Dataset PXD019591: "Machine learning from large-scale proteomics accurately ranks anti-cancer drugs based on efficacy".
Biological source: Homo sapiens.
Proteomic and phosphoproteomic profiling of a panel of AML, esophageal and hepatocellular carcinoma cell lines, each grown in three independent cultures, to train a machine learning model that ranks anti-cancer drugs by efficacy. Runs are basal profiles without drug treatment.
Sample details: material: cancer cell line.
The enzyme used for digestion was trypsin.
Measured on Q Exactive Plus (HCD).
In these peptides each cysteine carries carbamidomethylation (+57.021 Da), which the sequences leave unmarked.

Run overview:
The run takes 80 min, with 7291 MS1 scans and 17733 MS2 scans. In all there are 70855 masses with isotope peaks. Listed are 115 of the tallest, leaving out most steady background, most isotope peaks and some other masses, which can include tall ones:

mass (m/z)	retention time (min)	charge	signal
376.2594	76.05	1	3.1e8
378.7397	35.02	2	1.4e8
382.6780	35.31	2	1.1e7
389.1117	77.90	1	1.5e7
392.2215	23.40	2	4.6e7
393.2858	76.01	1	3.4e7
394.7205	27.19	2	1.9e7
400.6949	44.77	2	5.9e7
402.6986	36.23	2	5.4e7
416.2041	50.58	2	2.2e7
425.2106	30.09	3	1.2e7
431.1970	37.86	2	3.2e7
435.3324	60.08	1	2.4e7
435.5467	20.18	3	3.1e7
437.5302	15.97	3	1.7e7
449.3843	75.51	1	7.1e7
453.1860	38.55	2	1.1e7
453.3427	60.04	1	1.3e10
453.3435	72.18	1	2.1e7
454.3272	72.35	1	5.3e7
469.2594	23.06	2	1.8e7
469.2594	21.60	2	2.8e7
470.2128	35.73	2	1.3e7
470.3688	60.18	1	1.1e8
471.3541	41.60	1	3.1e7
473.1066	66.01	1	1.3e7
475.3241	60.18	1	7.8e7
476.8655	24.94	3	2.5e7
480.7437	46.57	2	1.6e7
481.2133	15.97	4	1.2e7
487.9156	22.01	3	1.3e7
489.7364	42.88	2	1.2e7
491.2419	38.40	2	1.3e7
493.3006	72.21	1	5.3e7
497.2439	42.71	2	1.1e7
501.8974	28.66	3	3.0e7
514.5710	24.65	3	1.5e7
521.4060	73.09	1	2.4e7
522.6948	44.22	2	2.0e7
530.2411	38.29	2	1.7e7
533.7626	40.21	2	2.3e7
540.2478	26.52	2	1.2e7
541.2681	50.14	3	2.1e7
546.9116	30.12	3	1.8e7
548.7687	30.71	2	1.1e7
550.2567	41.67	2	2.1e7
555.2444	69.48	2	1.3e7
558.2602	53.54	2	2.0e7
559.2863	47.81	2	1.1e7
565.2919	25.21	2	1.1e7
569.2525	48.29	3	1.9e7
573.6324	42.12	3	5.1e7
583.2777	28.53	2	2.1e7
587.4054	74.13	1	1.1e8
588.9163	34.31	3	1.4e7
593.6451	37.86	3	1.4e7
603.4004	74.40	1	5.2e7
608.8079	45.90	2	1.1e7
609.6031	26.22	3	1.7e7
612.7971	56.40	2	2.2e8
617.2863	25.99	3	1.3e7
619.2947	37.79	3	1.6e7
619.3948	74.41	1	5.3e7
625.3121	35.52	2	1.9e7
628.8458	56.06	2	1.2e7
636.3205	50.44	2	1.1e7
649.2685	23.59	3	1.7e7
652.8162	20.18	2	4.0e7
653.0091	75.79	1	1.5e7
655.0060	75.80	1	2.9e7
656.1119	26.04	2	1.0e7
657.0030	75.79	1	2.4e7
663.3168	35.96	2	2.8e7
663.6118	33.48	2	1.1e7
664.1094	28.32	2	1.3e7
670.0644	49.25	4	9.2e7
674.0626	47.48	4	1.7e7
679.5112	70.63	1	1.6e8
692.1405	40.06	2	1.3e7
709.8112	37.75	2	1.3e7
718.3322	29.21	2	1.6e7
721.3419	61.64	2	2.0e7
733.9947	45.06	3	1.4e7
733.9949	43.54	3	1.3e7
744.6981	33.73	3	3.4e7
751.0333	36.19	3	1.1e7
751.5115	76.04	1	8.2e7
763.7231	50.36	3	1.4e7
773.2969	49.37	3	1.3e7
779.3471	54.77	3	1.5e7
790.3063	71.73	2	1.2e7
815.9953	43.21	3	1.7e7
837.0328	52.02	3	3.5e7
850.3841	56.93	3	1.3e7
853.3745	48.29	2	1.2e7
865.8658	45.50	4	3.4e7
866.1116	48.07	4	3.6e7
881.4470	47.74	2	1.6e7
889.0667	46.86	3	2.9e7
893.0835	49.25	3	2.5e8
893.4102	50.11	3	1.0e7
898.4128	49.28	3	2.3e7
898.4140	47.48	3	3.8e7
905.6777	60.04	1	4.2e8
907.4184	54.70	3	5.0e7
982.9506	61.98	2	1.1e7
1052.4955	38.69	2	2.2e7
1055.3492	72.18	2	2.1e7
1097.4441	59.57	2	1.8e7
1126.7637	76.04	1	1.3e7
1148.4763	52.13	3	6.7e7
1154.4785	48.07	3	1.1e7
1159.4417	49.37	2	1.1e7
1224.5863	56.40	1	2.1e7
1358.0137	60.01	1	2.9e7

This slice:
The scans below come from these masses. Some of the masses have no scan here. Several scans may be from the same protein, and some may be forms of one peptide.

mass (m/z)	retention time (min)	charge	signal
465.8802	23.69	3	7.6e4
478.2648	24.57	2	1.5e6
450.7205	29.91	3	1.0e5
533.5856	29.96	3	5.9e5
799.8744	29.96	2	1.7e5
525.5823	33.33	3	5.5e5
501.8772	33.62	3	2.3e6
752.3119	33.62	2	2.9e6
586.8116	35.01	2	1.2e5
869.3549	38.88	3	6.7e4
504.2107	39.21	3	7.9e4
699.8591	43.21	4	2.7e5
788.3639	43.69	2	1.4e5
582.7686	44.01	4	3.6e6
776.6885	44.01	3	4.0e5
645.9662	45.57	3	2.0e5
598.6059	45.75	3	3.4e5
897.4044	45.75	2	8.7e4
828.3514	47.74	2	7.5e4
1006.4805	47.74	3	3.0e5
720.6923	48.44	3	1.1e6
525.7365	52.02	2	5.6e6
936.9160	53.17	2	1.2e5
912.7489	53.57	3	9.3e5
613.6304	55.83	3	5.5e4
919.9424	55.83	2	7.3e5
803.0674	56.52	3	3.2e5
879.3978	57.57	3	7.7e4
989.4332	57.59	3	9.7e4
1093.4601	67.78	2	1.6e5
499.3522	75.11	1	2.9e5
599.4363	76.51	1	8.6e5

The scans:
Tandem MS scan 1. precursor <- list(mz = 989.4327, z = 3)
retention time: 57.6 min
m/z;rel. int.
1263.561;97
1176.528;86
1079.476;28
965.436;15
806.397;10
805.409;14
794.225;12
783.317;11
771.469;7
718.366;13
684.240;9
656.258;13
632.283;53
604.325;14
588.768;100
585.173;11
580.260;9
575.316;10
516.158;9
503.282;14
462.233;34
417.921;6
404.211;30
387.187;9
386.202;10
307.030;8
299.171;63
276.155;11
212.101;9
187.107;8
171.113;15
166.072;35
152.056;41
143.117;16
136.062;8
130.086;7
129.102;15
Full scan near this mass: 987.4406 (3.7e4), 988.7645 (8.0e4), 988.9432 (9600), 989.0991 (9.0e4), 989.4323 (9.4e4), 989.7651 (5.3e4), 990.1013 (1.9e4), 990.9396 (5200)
Hits:
  LSPPPEDSPM[Oxidation]SPPPEESPMS[Phospho]PPPEVSR 0.55
  LSPPPEDSPM[Oxidation]SPPPEESPMSPPPEVS[Phospho]R 0.05
  anything else 0.40
From: Histone-lysine N-methyltransferase 2D (KMT2D, O14686), if the peptide is right
Annotation (best match):
588.768  y(10)++
1263.561  y(11)
1176.528  y(10)
632.283  y(11)++
1079.476  y(9)
580.260  y(10)-NH3++

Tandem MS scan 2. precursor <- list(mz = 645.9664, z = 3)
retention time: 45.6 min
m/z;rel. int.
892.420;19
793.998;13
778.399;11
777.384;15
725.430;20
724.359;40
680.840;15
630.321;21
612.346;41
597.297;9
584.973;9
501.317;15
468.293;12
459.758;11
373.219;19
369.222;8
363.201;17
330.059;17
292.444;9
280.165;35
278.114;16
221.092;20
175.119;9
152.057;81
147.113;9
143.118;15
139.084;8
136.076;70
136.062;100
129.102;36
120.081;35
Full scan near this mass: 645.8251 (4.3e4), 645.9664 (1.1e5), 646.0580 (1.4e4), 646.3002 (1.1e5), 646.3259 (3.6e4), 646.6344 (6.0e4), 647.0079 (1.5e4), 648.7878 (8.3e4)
Hits:
  KYGGISTAS[Phospho]VDFEQPTR 0.50
  KY[Phospho]GGISTASVDFEQPTR 0.20
  KYGGIS[Phospho]TASVDFEQPTR 0.10
  KYGGIST[Phospho]ASVDFEQPTR 0.05
From: Isoform 5 of RNA-binding protein 10 (RBM10, P98175-5) (or a close relative)
Annotation (best match):
136.076  imm(Y)
120.081  imm(F)
630.321  y(5)
373.219  y(3)
892.420  y(7)
278.114  internal YGG
777.384  y(6)
778.399  b(8)
175.119  y(1)

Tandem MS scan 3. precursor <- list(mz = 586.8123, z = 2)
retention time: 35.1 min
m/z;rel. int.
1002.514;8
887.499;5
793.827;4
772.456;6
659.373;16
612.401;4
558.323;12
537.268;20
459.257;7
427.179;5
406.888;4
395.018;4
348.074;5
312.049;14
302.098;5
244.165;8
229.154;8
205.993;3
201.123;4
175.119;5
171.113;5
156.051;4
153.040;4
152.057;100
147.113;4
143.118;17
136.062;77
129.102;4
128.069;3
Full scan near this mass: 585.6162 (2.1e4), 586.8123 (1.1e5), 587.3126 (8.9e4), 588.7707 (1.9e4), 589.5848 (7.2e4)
Hits:
  VADDLTVTNPK 0.99
From: Enolase 1 (ENO1, P00924, Saccharomyces cerevisiae), a common contaminant
Annotation:
143.118  a(2)
659.373  y(6)
558.323  y(5)
1002.514  y(9)
244.165  y(2)
459.257  y(4)
772.456  y(7)
171.113  b(2)
302.098  internal ADD
129.102  y(1)-H2O
147.113  y(1)

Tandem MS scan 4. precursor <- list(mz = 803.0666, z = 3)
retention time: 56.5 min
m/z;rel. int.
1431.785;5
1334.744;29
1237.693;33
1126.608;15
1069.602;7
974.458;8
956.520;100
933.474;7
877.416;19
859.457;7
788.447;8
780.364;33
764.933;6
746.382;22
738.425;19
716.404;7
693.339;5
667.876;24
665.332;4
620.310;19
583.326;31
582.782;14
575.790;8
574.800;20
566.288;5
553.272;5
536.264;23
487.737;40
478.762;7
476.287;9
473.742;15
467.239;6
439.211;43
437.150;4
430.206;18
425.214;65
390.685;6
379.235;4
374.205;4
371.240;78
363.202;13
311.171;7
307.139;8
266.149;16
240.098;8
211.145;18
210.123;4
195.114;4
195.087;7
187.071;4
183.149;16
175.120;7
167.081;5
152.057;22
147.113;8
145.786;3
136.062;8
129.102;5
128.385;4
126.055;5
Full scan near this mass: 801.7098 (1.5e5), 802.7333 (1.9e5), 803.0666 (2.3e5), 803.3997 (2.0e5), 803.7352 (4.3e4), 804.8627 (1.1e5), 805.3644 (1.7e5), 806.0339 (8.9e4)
Hits: none found

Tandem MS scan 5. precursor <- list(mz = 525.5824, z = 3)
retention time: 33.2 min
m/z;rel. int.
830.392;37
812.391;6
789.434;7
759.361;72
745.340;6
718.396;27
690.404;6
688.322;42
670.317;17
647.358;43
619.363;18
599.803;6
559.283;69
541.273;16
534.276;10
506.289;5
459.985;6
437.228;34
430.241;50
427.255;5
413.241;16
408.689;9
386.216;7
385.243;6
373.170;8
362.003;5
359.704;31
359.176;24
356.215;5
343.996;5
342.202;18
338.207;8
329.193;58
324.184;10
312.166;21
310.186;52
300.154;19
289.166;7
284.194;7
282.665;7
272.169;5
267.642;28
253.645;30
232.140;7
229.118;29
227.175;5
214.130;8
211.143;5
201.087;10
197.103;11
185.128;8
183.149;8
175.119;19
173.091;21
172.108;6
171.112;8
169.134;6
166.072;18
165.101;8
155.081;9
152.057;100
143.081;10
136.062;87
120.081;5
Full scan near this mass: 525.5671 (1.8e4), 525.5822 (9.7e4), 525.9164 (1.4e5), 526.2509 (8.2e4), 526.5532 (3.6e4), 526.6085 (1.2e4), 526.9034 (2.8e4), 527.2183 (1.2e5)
Hits: no peptide assigned

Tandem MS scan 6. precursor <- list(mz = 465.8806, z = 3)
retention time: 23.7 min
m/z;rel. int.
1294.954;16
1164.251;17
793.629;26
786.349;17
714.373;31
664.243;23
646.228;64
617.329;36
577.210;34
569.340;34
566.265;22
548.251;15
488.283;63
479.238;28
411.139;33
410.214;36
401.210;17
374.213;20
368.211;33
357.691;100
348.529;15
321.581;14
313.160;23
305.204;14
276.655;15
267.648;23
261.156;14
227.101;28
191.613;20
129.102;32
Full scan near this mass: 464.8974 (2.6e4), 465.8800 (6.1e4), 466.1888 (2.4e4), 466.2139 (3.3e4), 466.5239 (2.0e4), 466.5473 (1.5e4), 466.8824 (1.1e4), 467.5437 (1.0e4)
Hits:
  SRS[Phospho]PSSPELNNK 0.80
  S[Phospho]RSPSSPELNNK 0.15
From: Serine/arginine repetitive matrix protein 2 (SRRM2, Q9UQ35)
Annotation (best match):
357.691  y(6)++
488.283  y(4)
617.329  y(5)
410.214  b(4)-H3PO4
577.210  b(5)-H2O
411.139  b(3)
129.102  y(1)-H2O
714.373  y(6)
227.101  internal PE
313.160  b(3)-H3PO4
664.243  b(6)-H2O
401.210  y(7)++
261.156  y(2)

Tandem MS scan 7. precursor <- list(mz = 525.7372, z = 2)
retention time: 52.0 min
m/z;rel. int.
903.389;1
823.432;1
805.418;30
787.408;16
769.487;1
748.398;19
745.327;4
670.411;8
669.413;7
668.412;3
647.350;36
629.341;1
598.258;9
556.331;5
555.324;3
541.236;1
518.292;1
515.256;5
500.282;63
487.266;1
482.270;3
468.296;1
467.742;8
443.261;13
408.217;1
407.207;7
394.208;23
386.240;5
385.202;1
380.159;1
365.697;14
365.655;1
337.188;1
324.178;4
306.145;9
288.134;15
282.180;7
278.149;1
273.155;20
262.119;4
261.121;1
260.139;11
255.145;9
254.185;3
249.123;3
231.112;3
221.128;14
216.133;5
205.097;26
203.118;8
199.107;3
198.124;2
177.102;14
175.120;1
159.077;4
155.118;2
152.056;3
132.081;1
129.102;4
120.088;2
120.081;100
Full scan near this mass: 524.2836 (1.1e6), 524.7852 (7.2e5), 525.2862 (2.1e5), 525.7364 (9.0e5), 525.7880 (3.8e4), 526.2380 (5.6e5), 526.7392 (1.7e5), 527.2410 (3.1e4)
Hits:
  FGTFGGLGS[Phospho]K 0.99
From: Neuroblast differentiation-associated protein AHNAK (AHNAK, Q09666)
Annotation:
120.081  imm(F)
500.282  y(6)-H3PO4
647.350  y(7)-H3PO4
805.418  y(9)-H3PO4
205.097  b(2)
273.155  y(3)-H3PO4
748.398  y(8)-H3PO4
288.134  b(3)-H2O
177.102  a(2)
221.128  internal TF-CO
443.261  y(5)-H3PO4
598.258  y(6)
306.145  b(3)
216.133  y(2)-H3PO4
386.240  y(4)-H3PO4
262.119  y(5)-H2O++
129.102  y(1)-H2O
324.178  y(7)-H3PO4++
745.327  y(7)
159.077  internal GT
249.123  internal TF
231.112  internal TF-H2O
278.149  a(3)
541.236  y(5)
903.389  y(9)

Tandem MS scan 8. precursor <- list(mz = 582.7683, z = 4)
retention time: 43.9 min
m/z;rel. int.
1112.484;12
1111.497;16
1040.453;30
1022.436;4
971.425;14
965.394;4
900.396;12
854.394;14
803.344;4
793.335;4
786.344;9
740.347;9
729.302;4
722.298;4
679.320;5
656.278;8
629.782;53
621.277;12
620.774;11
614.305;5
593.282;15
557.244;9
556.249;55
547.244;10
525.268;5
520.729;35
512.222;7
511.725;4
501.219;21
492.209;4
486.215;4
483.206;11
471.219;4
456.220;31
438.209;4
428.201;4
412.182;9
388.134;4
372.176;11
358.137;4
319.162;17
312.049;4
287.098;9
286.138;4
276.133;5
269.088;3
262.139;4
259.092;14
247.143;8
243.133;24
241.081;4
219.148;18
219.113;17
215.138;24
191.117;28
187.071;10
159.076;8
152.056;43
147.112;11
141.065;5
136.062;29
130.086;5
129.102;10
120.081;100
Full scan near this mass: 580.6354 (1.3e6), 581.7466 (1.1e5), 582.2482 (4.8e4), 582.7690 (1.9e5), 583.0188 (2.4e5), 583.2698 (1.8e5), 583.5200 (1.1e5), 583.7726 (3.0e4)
Hits:
  IEEELGDNAVFAGENFHHGDK 0.99
From: Enolase 1 (ENO1, P00924, Saccharomyces cerevisiae), a common contaminant
Annotation:
120.081  imm(F)
556.249  y(10)++
629.782  y(11)++
520.729  y(9)++
456.220  y(4)
1040.453  y(9)
191.117  internal FA-CO
215.138  a(2)
243.133  b(2)
501.219  b(4)
219.148  internal VF-CO
319.162  y(3)
219.113  internal FA
1111.497  y(10)
593.282  y(5)
854.394  y(7)
259.092  internal EE
971.425  b(9)
621.277  y(11)-NH3++
900.396  b(8)
620.774  y(11)-H2O++
483.206  b(4)-H2O
147.112  y(1)
372.176  b(3)
129.102  y(1)-H2O
547.244  y(10)-H2O++
187.071  internal GE
740.347  y(6)
786.344  b(7)
287.098  internal GDN
159.076  internal GE-CO
247.143  internal VF
512.222  y(9)-NH3++
130.086  y(1)-NH3
614.305  b(5)
679.320  y(12)++
276.133  internal FAG
511.725  y(9)-H2O++
241.081  internal EE-H2O
388.134  internal EEE
1022.436  y(9)-H2O
438.209  y(4)-H2O
358.137  internal GDNA
262.139  y(2)
286.138  internal LGD

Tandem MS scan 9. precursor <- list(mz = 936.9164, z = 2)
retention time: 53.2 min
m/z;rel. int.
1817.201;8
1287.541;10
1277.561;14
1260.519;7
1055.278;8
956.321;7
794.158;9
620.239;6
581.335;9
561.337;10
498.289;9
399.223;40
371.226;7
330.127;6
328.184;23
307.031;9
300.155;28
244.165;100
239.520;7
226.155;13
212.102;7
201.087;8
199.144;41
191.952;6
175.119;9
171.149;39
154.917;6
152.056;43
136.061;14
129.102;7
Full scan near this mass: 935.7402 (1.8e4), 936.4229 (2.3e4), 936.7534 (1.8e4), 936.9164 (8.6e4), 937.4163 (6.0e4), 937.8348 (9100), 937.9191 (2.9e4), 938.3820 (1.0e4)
Hits:
  VVEAVNSDS[Phospho]DSEFGIPK 0.30
  VVEAVNSDSDS[Phospho]EFGIPK 0.30
  VVEAVNS[Phospho]DSDSEFGIPK 0.25
From: DNA topoisomerase 2-beta (TOP2B, Q02880)
Annotation (best match):
244.165  y(2)
199.144  b(2)
399.223  b(4)
171.149  a(2)
300.155  internal VEA
328.184  b(3)
1277.561  y(12)-H3PO4
226.155  y(2)-H2O
561.337  y(5)
498.289  b(5)
201.087  internal EA
129.102  y(1)-H2O
371.226  a(4)

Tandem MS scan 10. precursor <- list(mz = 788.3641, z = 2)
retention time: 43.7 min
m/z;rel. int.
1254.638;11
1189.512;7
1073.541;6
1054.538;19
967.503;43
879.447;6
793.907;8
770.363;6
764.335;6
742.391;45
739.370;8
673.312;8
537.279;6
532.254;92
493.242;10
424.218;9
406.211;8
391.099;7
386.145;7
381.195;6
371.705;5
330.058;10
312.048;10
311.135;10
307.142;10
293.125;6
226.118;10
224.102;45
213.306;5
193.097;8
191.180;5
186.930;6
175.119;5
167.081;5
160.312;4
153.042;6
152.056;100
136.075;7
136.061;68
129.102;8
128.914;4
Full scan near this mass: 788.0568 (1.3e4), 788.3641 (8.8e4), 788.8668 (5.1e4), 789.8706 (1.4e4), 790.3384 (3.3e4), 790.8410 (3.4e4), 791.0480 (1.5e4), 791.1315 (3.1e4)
Hits:
  S[Phospho]PGSLSPQPLPQCK 0.99
From: Pyrin (MEFV, O15553)
Annotation:
532.254  y(4)
224.102  b(3)-H3PO4
742.391  y(6)
967.503  y(8)
1054.538  y(9)
1254.638  y(11)
226.118  internal PQ
307.142  y(2)
311.135  b(4)-H3PO4
424.218  b(5)-H3PO4
129.102  y(1)-H2O
739.370  precursor-H3PO4++
386.145  internal PQC
391.099  b(4)-H2O
167.081  b(2)-H3PO4

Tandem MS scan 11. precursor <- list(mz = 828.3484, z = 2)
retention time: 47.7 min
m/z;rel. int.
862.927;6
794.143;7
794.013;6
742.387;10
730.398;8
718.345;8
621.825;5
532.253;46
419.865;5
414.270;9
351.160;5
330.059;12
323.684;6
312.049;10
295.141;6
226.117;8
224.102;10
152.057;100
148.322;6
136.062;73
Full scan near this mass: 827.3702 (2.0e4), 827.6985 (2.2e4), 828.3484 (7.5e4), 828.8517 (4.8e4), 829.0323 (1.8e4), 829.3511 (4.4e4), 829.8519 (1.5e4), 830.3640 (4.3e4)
Hits:
  S[Phospho]PGSLS[Phospho]PQPLPQCK 0.50
  S[Phospho]PGS[Phospho]LSPQPLPQCK 0.05
  anything else 0.45
From: Pyrin (MEFV, O15553), if the peptide is right
Annotation (best match):
532.253  y(4)
224.102  b(3)-H3PO4
742.387  y(6)

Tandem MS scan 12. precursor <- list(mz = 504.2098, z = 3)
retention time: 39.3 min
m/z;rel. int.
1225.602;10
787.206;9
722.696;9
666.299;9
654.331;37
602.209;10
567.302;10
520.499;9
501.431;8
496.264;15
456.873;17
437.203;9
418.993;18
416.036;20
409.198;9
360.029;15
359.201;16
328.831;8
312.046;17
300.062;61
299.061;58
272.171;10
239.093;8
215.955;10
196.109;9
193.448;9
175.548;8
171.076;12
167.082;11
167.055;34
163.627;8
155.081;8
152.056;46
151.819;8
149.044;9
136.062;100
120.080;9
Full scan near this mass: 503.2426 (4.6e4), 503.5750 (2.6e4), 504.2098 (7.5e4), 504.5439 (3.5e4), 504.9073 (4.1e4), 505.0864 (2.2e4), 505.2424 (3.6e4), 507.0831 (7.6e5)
Hits:
  TS[Phospho]PCSMISAHSPR 0.80
  T[Phospho]SPCSMISAHSPR 0.10
  TSPCS[Phospho]MISAHSPR 0.10
From: Rho GTPase-activating protein 30 (ARHGAP30, Q7Z6I6)
Annotation (best match):
654.331  y(6)
359.201  y(3)
496.264  y(4)
171.076  b(2)-H3PO4
272.171  y(2)
567.302  y(5)

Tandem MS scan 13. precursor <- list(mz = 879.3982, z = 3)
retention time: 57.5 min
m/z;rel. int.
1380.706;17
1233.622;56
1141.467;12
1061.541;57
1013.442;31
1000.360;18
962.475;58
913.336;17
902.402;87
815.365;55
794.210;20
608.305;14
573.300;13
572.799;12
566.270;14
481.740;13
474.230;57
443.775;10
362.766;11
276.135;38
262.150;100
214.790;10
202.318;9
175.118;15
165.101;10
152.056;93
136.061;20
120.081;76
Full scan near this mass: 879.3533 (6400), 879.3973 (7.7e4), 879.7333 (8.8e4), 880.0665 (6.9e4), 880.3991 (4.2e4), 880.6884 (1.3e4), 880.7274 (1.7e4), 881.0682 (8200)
Hits:
  SPLMHPDALVTAFQQSGSQS[Phospho]PDSR 0.80
  SPLMHPDALVTAFQQSGS[Phospho]QSPDSR 0.10
From: TBC1 domain family member 8 (TBC1D8, O95759)
Annotation (best match):
262.150  y(2)
120.081  imm(F)
962.475  b(9)
1061.541  b(10)
474.230  y(4)
1233.622  b(12)
815.365  y(8)-H3PO4
276.135  internal FQ
1000.360  y(9)
913.336  y(8)
175.118  y(1)
608.305  b(12)-H2O++
566.270  b(5)
481.740  b(9)++

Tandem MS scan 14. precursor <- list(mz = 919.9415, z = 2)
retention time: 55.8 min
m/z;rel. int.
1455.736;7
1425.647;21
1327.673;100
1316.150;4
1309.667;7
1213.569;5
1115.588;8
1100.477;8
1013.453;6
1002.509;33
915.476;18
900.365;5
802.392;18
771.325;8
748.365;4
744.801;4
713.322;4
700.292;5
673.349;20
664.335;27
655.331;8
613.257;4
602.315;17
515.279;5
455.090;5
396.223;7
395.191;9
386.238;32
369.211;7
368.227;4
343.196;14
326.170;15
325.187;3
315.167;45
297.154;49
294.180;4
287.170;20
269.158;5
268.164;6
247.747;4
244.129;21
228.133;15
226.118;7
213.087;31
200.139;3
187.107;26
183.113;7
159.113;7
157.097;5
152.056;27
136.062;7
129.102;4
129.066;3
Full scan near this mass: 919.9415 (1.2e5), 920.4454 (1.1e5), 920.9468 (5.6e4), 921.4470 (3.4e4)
Hits:
  VSVGAPDLSLEASEGS[Phospho]IK 0.98
From: Neuroblast differentiation-associated protein AHNAK (AHNAK, Q09666)
Annotation:
1327.673  y(13)-H3PO4
315.167  internal SVGA
1002.509  y(10)-H3PO4
386.238  y(4)-H3PO4
213.087  internal PD
664.335  y(13)-H3PO4++
187.107  b(2)
1425.647  y(13)
244.129  internal SVG
673.349  y(7)-H3PO4
802.392  y(8)-H3PO4
915.476  y(9)-H3PO4
602.315  y(6)-H3PO4
326.170  internal PDL
228.133  internal VGA
343.196  b(4)
1115.588  y(11)-H3PO4
655.331  internal PDLSLE
1100.477  y(10)
771.325  y(7)
396.223  b(5)-H2O
1455.736  y(15)-H3PO4
226.118  internal GAP
159.113  a(2)
268.164  b(3)-H2O
1013.453  y(9)
515.279  y(5)-H3PO4
157.097  internal VG
700.292  y(6)
1213.569  y(11)
900.365  y(8)
129.102  y(1)-H2O
713.322  y(13)++
613.257  y(5)
129.066  internal GA
325.187  b(4)-H2O

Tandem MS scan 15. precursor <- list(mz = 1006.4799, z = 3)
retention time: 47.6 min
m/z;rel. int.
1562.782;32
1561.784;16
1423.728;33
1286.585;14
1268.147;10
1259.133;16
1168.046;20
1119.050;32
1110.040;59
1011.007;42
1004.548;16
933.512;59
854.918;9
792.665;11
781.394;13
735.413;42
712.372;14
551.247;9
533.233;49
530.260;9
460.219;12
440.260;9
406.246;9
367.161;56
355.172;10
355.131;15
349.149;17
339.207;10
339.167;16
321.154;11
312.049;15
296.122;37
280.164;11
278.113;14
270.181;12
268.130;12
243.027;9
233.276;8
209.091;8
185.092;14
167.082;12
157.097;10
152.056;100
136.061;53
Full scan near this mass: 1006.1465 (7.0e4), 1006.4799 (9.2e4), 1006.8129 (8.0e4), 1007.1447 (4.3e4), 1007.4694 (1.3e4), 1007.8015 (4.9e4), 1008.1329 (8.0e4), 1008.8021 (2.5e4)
Hits:
  EPSAPSIPTPAYQSS[Phospho]PAGGHAPTPPTPAPR as its M+1 isotope 0.30
  EPSAPSIPT[Phospho]PAYQSSPAGGHAPTPPTPAPR as its M+1 isotope 0.15
  EPSAPSIPTPAYQS[Phospho]SPAGGHAPTPPTPAPR as its M+1 isotope 0.05
  anything else 0.50
From: Programmed cell death 6-interacting protein (PDCD6IP, Q8WUM4), if the peptide is right
Annotation (best match):
933.512  y(9)
367.161  b(4)-H2O
735.413  y(7)
296.122  b(3)-H2O
1423.728  y(15)
1119.050  y(23)-H3PO4++
1168.046  y(23)++
1004.548  y(10)
712.372  y(15)++
460.219  internal PAYQ
440.260  y(4)
551.247  b(6)-H2O
530.260  internal PTPAY
209.091  b(2)-H2O

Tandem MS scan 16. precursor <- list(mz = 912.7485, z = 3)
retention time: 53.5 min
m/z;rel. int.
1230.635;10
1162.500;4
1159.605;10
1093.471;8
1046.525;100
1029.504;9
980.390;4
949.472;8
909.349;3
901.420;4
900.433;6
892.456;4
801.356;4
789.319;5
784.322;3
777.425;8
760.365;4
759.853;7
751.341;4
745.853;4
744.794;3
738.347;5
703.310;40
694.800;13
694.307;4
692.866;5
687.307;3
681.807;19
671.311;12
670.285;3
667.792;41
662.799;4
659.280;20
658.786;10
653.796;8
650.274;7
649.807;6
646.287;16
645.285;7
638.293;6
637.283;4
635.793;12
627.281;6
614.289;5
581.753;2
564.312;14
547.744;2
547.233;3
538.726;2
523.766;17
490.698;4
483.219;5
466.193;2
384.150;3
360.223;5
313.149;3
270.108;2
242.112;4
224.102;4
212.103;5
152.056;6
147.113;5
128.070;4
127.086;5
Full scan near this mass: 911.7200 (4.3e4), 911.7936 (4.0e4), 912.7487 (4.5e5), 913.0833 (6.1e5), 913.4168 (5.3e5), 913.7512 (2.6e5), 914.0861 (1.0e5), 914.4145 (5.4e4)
Hits:
  GGGES[Phospho]LQEASPRLADHGSSSGGGWEVK as its M+1 isotope 0.30
  anything else 0.70
From: Isoform 5 of RNA-binding protein 10 (RBM10, P98175-5), if the peptide is right
Annotation:
681.807  b(13)++
949.472  y(19)++
147.113  y(1)
483.219  b(6)-H3PO4
687.307  y(14)++
909.349  b(9)

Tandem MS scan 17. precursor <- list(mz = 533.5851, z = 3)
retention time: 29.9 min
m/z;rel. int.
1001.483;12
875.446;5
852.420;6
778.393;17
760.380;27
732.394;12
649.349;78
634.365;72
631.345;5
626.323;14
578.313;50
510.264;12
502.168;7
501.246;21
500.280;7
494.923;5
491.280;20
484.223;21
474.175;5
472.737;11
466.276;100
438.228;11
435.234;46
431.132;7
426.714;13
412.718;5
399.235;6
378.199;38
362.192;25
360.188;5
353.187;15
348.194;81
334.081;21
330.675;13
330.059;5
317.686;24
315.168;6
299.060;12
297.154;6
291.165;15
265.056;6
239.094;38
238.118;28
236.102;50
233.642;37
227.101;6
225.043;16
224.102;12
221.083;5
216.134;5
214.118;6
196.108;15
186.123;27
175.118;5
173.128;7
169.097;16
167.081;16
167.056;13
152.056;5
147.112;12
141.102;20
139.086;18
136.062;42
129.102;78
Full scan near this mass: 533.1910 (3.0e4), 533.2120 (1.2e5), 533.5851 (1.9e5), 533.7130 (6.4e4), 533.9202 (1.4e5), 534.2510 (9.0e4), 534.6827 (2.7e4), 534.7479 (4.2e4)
Hits:
  GKGGVTGS[Phospho]PEASISGSK 0.99
From: Neuroblast differentiation-associated protein AHNAK (AHNAK, Q09666)
Annotation:
649.349  y(7)
129.102  y(1)-H2O
578.313  y(6)
378.199  y(4)
186.123  b(2)
760.380  y(8)-H2O
362.192  b(9)-H3PO4++
501.246  y(11)-H3PO4++
491.280  y(5)
778.393  y(8)
169.097  b(2)-NH3
291.165  y(3)
626.323  b(8)-H3PO4
426.714  b(10)-H3PO4++
1001.483  y(11)-H3PO4
147.112  y(1)
472.737  y(10)-H3PO4++
438.228  y(9)++
500.280  b(6)
399.235  b(5)
852.420  b(10)-H3PO4
214.118  internal GGV
315.168  internal GGVT
631.345  y(7)-H2O
360.188  y(4)-H2O
875.446  y(9)
216.134  y(2)-H2O

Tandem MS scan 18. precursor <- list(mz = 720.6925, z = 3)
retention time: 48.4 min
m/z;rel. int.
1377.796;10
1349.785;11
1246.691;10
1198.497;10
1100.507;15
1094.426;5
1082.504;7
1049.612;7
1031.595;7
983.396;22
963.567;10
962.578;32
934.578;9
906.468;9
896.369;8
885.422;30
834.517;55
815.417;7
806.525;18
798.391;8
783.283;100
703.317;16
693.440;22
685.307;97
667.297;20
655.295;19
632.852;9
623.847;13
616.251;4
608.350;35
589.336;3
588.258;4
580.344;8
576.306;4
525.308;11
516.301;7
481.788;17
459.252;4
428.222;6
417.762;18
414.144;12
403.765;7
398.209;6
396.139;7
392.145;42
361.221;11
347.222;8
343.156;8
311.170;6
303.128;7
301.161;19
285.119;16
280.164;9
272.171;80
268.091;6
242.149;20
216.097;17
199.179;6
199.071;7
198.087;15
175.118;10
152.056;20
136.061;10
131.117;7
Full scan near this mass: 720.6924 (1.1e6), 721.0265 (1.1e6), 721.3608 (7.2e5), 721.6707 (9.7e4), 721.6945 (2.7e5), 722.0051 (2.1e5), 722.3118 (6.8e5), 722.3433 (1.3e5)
Hits:
  GSRPPLILQSQSLPCSS[Phospho]PR 0.90
  GSRPPLILQSQSLPCS[Phospho]SPR 0.10
From: Nipped-B-like protein (NIPBL, Q6KC79)
Annotation (best match):
783.283  y(6)
685.307  y(6)-H3PO4
272.171  y(2)
834.517  b(8)
392.145  y(6)++
608.350  b(6)
962.578  b(9)
885.422  y(8)-H3PO4
983.396  y(8)
242.149  internal LQ
301.161  b(3)
417.762  b(8)++
806.525  a(8)
481.788  b(9)++
216.097  internal QS
285.119  internal SQS-H2O
1100.507  y(10)-H3PO4
198.087  internal QS-H2O
623.847  b(12)-H2O++
361.221  b(7)++
525.308  b(10)++
1349.785  a(13)
175.118  y(1)
1246.691  b(12)-H2O
1377.796  b(13)
1198.497  y(10)
934.578  a(9)
632.852  b(12)++
798.391  y(7)-H3PO4
896.369  y(7)
343.156  y(6)-H3PO4++
1049.612  b(10)
1031.595  b(10)-H2O
303.128  internal SQS
516.301  b(10)-H2O++
398.209  b(4)
428.222  y(4)-H3PO4
1094.426  y(9)-NH3
588.258  y(5)-H3PO4
589.336  b(11)++

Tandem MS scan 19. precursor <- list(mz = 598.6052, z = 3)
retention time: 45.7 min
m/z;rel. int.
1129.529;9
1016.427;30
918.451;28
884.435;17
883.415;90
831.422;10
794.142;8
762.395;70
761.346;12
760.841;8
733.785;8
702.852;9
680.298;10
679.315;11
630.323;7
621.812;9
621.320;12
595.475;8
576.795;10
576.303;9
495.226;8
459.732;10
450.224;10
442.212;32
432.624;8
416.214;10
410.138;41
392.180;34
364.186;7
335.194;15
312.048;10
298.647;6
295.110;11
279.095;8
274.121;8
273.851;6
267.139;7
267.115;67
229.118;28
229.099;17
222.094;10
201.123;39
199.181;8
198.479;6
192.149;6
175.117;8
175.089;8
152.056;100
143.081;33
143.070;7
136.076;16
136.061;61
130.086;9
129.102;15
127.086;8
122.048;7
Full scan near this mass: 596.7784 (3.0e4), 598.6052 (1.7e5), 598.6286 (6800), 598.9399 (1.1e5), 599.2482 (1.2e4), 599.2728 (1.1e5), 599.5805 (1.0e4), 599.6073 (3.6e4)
Hits:
  AAMYDIISS[Phospho]PSKDSTK 0.98
From: Nipped-B-like protein (NIPBL, Q6KC79)
Annotation:
762.395  y(7)
410.138  internal MYD
392.180  internal YDI
143.081  b(2)
1016.427  y(9)
918.451  y(9)-H3PO4
136.076  imm(Y)
335.194  y(3)
129.102  y(1)-H2O
761.346  y(13)++ isotope
679.315  y(12)++
416.214  y(8)-H3PO4++
459.732  y(9)-H3PO4++
450.224  y(4)
831.422  y(8)-H3PO4
1129.529  y(10)
130.086  y(1)-NH3
621.812  y(11)++
760.841  y(13)++
274.121  b(3)
630.323  y(12)-H3PO4++

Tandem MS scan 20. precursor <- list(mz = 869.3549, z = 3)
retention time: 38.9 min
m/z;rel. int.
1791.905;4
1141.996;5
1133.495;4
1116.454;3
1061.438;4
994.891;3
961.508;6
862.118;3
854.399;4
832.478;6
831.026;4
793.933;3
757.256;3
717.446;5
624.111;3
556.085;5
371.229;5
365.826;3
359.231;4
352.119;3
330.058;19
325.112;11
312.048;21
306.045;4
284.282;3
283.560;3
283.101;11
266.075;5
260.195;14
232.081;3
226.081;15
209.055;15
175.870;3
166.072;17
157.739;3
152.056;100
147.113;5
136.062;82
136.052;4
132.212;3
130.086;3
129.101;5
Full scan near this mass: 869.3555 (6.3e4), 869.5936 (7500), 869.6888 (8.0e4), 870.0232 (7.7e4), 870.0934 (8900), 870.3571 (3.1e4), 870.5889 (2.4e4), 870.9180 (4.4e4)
Hits:
  [Gln->pyro-Glu]-QNGSNDSDRYS[Phospho]DNEEDSKIELK 0.60
  [Gln->pyro-Glu]-QNGS[Phospho]NDSDRYSDNEEDSKIELK 0.20
  [Gln->pyro-Glu]-QNGSNDS[Phospho]DRYSDNEEDSKIELK 0.10
From: Lamina-associated polypeptide 2, isoforms beta/gamma (TMPO, P42167)
Annotation (best match):
226.081  b(2)
209.055  b(2)-NH3
260.195  y(2)
283.101  b(3)
832.478  y(7)
961.508  y(8)
1141.996  y(20)-H3PO4++
717.446  y(6)
266.075  b(3)-NH3
147.113  y(1)
371.229  y(3)-H2O
129.101  y(1)-H2O
854.399  y(14)-H3PO4++
359.231  y(6)++
352.119  b(4)-H2O
130.086  y(1)-NH3

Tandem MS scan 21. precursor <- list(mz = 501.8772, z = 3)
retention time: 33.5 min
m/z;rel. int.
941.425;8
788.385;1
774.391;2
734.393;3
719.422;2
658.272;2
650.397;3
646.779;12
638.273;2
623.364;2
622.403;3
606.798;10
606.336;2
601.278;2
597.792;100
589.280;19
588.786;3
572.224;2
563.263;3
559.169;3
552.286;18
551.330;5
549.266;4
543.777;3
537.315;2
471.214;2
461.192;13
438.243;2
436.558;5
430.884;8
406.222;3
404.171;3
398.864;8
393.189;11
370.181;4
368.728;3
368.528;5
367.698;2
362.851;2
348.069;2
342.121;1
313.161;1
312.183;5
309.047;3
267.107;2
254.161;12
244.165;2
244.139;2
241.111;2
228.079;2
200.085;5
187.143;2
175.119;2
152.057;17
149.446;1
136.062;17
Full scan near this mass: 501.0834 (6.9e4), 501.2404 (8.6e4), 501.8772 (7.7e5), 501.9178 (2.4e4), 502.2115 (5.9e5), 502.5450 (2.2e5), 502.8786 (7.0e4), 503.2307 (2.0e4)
Hits:
  IPRPSVS[Phospho]QGCS[Phospho]R 0.90
From: CLIP-associating protein 2 (CLASP2, O75122)
Annotation:
461.192  y(4)-H3PO4
646.779  y(11)-H3PO4++
551.330  b(5)
404.171  y(3)-H3PO4
622.403  a(6)
559.169  y(4)
650.397  b(6)
719.422  b(7)-H3PO4
244.139  y(2)-H3PO4
175.119  y(1)

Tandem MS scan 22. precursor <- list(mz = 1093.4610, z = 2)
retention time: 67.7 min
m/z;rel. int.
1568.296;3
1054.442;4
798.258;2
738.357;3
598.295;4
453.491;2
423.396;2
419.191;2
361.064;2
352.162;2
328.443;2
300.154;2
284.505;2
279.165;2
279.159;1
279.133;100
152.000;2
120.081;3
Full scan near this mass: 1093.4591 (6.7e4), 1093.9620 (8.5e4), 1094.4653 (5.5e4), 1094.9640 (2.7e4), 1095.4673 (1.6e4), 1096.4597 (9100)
Hits:
  LADFGSASM[Oxidation]ASPANSFVGT[Phospho]PY 0.30
  LADFGSASM[Oxidation]ASPANS[Phospho]FVGTPY 0.20
  LADFGSASM[Oxidation]AS[Phospho]PANSFVGTPY 0.10
  anything else 0.40
From: Serine/threonine-protein kinase TAO3 (TAOK3, Q9H2K8) (or a close relative), if the peptide is right
Annotation (best match):
279.133  y(2)
1054.442  b(11)
120.081  imm(F)
419.191  y(4)-H3PO4
300.154  b(3)

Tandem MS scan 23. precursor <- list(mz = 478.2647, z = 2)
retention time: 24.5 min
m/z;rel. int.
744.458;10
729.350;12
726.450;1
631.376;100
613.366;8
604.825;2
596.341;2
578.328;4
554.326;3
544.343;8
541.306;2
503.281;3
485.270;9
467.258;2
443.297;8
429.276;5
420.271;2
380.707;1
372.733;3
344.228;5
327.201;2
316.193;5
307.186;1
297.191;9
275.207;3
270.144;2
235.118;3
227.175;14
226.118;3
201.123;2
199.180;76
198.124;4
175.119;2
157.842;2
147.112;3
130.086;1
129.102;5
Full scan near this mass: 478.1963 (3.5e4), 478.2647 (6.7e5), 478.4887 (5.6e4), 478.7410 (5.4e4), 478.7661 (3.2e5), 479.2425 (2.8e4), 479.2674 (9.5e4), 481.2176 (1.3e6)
Hits:
  LISTVS[Phospho]KK 0.95
From: RRP15-like protein (RRP15, Q9Y3B9)
Annotation:
631.376  y(6)-H3PO4
199.180  a(2)
227.175  b(2)
729.350  y(6)
744.458  y(7)-H3PO4
544.343  y(5)-H3PO4
443.297  y(4)-H3PO4
344.228  y(3)-H3PO4
429.276  precursor-H3PO4++
129.102  y(1)-H2O
316.193  y(6)-H3PO4++
147.112  y(1)
275.207  y(2)
372.733  y(7)-H3PO4++
201.123  internal IS
130.086  y(1)-NH3

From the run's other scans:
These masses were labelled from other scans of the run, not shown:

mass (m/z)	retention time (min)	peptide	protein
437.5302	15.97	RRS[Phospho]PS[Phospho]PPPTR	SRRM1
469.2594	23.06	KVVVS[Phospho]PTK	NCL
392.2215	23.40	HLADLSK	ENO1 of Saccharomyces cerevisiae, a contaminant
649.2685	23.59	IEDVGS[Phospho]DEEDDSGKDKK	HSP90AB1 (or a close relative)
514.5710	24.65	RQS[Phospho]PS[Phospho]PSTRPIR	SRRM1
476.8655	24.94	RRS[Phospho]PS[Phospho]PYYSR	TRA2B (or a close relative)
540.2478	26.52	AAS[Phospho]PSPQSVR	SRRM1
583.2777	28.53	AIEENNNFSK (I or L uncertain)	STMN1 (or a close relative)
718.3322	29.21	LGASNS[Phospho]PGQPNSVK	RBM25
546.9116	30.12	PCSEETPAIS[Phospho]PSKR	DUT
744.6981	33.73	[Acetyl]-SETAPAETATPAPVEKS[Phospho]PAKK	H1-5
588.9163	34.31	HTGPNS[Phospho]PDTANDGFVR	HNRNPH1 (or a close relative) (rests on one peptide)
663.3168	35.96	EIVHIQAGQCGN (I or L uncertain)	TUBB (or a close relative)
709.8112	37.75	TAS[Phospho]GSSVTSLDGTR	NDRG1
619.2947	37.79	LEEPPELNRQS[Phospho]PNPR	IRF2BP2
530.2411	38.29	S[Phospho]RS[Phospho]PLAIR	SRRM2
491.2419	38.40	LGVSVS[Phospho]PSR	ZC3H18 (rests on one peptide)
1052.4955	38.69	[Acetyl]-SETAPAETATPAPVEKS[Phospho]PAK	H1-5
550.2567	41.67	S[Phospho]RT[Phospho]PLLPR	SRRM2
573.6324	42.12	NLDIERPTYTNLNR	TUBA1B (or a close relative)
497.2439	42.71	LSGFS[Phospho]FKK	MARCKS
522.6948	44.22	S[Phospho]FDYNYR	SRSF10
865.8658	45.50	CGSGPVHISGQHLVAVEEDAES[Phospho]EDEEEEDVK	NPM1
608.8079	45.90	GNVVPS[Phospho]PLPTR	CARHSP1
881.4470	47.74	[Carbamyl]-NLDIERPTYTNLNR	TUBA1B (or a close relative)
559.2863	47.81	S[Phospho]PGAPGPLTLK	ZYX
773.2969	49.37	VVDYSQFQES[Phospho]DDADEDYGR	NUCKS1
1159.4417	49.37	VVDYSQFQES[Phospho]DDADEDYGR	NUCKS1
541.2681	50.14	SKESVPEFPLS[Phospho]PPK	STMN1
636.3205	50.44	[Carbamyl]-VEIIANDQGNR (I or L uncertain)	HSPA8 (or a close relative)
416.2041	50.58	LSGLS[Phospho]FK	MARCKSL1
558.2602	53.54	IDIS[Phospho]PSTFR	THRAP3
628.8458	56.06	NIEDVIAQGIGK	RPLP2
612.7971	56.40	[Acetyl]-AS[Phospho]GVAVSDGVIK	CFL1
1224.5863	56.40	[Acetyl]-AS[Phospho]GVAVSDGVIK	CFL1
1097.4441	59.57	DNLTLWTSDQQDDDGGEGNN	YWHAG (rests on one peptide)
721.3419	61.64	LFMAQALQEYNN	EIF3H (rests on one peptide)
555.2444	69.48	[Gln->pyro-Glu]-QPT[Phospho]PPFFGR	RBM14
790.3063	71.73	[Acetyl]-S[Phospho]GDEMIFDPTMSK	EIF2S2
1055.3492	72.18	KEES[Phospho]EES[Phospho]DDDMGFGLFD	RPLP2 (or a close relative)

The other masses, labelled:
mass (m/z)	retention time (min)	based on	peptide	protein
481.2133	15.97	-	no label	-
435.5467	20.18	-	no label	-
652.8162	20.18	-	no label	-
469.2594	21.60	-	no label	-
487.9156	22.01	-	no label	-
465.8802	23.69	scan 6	SRS[Phospho]PSSPELNNK (site uncertain)	SRRM2
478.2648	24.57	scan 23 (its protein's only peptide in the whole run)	LISTVS[Phospho]KK	RRP15 (rests on one peptide)
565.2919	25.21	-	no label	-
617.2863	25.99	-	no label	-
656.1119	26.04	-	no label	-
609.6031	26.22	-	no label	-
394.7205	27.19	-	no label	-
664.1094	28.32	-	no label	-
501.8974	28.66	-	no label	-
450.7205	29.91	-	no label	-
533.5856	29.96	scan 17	GKGGVTGS[Phospho]PEASISGSK	AHNAK
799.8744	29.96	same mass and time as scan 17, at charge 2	GKGGVTGS[Phospho]PEASISGSK	AHNAK
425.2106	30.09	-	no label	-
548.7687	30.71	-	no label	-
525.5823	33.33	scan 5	no label	-
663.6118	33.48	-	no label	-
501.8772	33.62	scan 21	IPRPSVS[Phospho]QGCS[Phospho]R	CLASP2
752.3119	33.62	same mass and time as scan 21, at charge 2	IPRPSVS[Phospho]QGCS[Phospho]R	CLASP2
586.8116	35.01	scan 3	VADDLTVTNPK	ENO1 of Saccharomyces cerevisiae, a contaminant
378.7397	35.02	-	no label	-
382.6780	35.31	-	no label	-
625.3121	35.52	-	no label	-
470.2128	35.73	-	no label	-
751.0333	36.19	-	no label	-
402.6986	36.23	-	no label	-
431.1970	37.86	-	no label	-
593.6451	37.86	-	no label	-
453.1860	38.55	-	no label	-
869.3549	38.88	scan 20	[Gln->pyro-Glu]-QNGSNDSDRYS[Phospho]DNEEDSKIELK (site uncertain)	TMPO
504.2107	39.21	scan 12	TS[Phospho]PCSMISAHSPR (site uncertain)	ARHGAP30
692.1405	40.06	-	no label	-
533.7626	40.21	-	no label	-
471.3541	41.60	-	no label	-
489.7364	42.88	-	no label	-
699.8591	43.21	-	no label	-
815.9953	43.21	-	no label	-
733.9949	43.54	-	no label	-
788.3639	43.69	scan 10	S[Phospho]PGSLSPQPLPQCK	MEFV
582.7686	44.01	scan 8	IEEELGDNAVFAGENFHHGDK	ENO1 of Saccharomyces cerevisiae, a contaminant
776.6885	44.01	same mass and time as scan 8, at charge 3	IEEELGDNAVFAGENFHHGDK	ENO1 of Saccharomyces cerevisiae, a contaminant
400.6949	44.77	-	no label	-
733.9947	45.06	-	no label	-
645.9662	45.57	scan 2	KYGGISTAS[Phospho]VDFEQPTR (site uncertain)	RBM10 (or a close relative)
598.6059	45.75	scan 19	AAMYDIISS[Phospho]PSKDSTK	NIPBL
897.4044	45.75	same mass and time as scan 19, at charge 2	AAMYDIISS[Phospho]PSKDSTK	NIPBL
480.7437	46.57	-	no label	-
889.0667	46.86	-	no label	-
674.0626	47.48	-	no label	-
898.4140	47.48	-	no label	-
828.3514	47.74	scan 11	S[Phospho]PGSLS[Phospho]PQPLPQCK (uncertain)	MEFV, if the peptide is right
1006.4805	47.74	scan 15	EPSAPSIPTPAYQSS[Phospho]PAGGHAPTPPTPAPR as its M+1 isotope (only a guess)	PDCD6IP, if the peptide is right
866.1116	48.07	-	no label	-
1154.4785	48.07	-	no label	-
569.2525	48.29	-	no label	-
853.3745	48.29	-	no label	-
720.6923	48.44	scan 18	GSRPPLILQSQSLPCSS[Phospho]PR (site uncertain)	NIPBL
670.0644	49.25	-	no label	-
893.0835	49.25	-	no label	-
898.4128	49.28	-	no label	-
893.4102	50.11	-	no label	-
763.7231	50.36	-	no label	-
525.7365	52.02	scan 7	FGTFGGLGS[Phospho]K	AHNAK
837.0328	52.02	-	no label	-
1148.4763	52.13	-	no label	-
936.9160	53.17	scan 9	VVEAVNSDS[Phospho]DSEFGIPK (site uncertain)	TOP2B
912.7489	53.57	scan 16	GGGES[Phospho]LQEASPRLADHGSSSGGGWEVK as its M+1 isotope (only a guess)	RBM10, if the peptide is right
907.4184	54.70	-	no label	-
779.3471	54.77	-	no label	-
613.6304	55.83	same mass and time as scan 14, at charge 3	VSVGAPDLSLEASEGS[Phospho]IK	AHNAK
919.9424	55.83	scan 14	VSVGAPDLSLEASEGS[Phospho]IK	AHNAK
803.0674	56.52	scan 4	no label	-
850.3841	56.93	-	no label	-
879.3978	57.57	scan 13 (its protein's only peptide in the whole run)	SPLMHPDALVTAFQQSGSQS[Phospho]PDSR (site uncertain)	TBC1D8 (rests on one peptide)
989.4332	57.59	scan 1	LSPPPEDSPM[Oxidation]SPPPEESPMS[Phospho]PPPEVSR (uncertain)	KMT2D, if the peptide is right
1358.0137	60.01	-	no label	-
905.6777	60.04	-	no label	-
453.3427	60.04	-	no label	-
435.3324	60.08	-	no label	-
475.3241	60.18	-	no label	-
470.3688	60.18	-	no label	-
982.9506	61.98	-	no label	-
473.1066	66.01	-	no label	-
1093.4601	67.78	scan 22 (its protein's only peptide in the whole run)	LADFGSASM[Oxidation]ASPANSFVGT[Phospho]PY (only a guess)	TAOK3 (or a close relative), if the peptide is right (rests on one peptide)
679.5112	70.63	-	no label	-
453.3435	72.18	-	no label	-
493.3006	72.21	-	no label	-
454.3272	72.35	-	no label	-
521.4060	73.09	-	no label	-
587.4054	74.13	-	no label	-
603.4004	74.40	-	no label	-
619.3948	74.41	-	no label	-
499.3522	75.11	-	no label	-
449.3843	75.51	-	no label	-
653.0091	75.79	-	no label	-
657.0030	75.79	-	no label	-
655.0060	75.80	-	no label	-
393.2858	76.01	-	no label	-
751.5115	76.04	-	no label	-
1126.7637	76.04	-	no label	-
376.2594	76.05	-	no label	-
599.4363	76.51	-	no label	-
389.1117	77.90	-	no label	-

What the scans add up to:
- Scans 3 and 8: 2 peptides of Enolase 1 (ENO1, P00924, Saccharomyces cerevisiae), a common contaminant. These scans cover residues 319-329 and 416-436 of its 437 residues.
- Scans 7, 14 and 17: 3 peptides of Neuroblast differentiation-associated protein AHNAK (AHNAK, Q09666). These scans cover residues 5385-5402, 5724-5740 and 5822-5831 of its 5890 residues.
- Scans 18 and 19: 2 peptides of Nipped-B-like protein (NIPBL, Q6KC79). These scans cover residues 290-308 and 342-357 of its 2804 residues.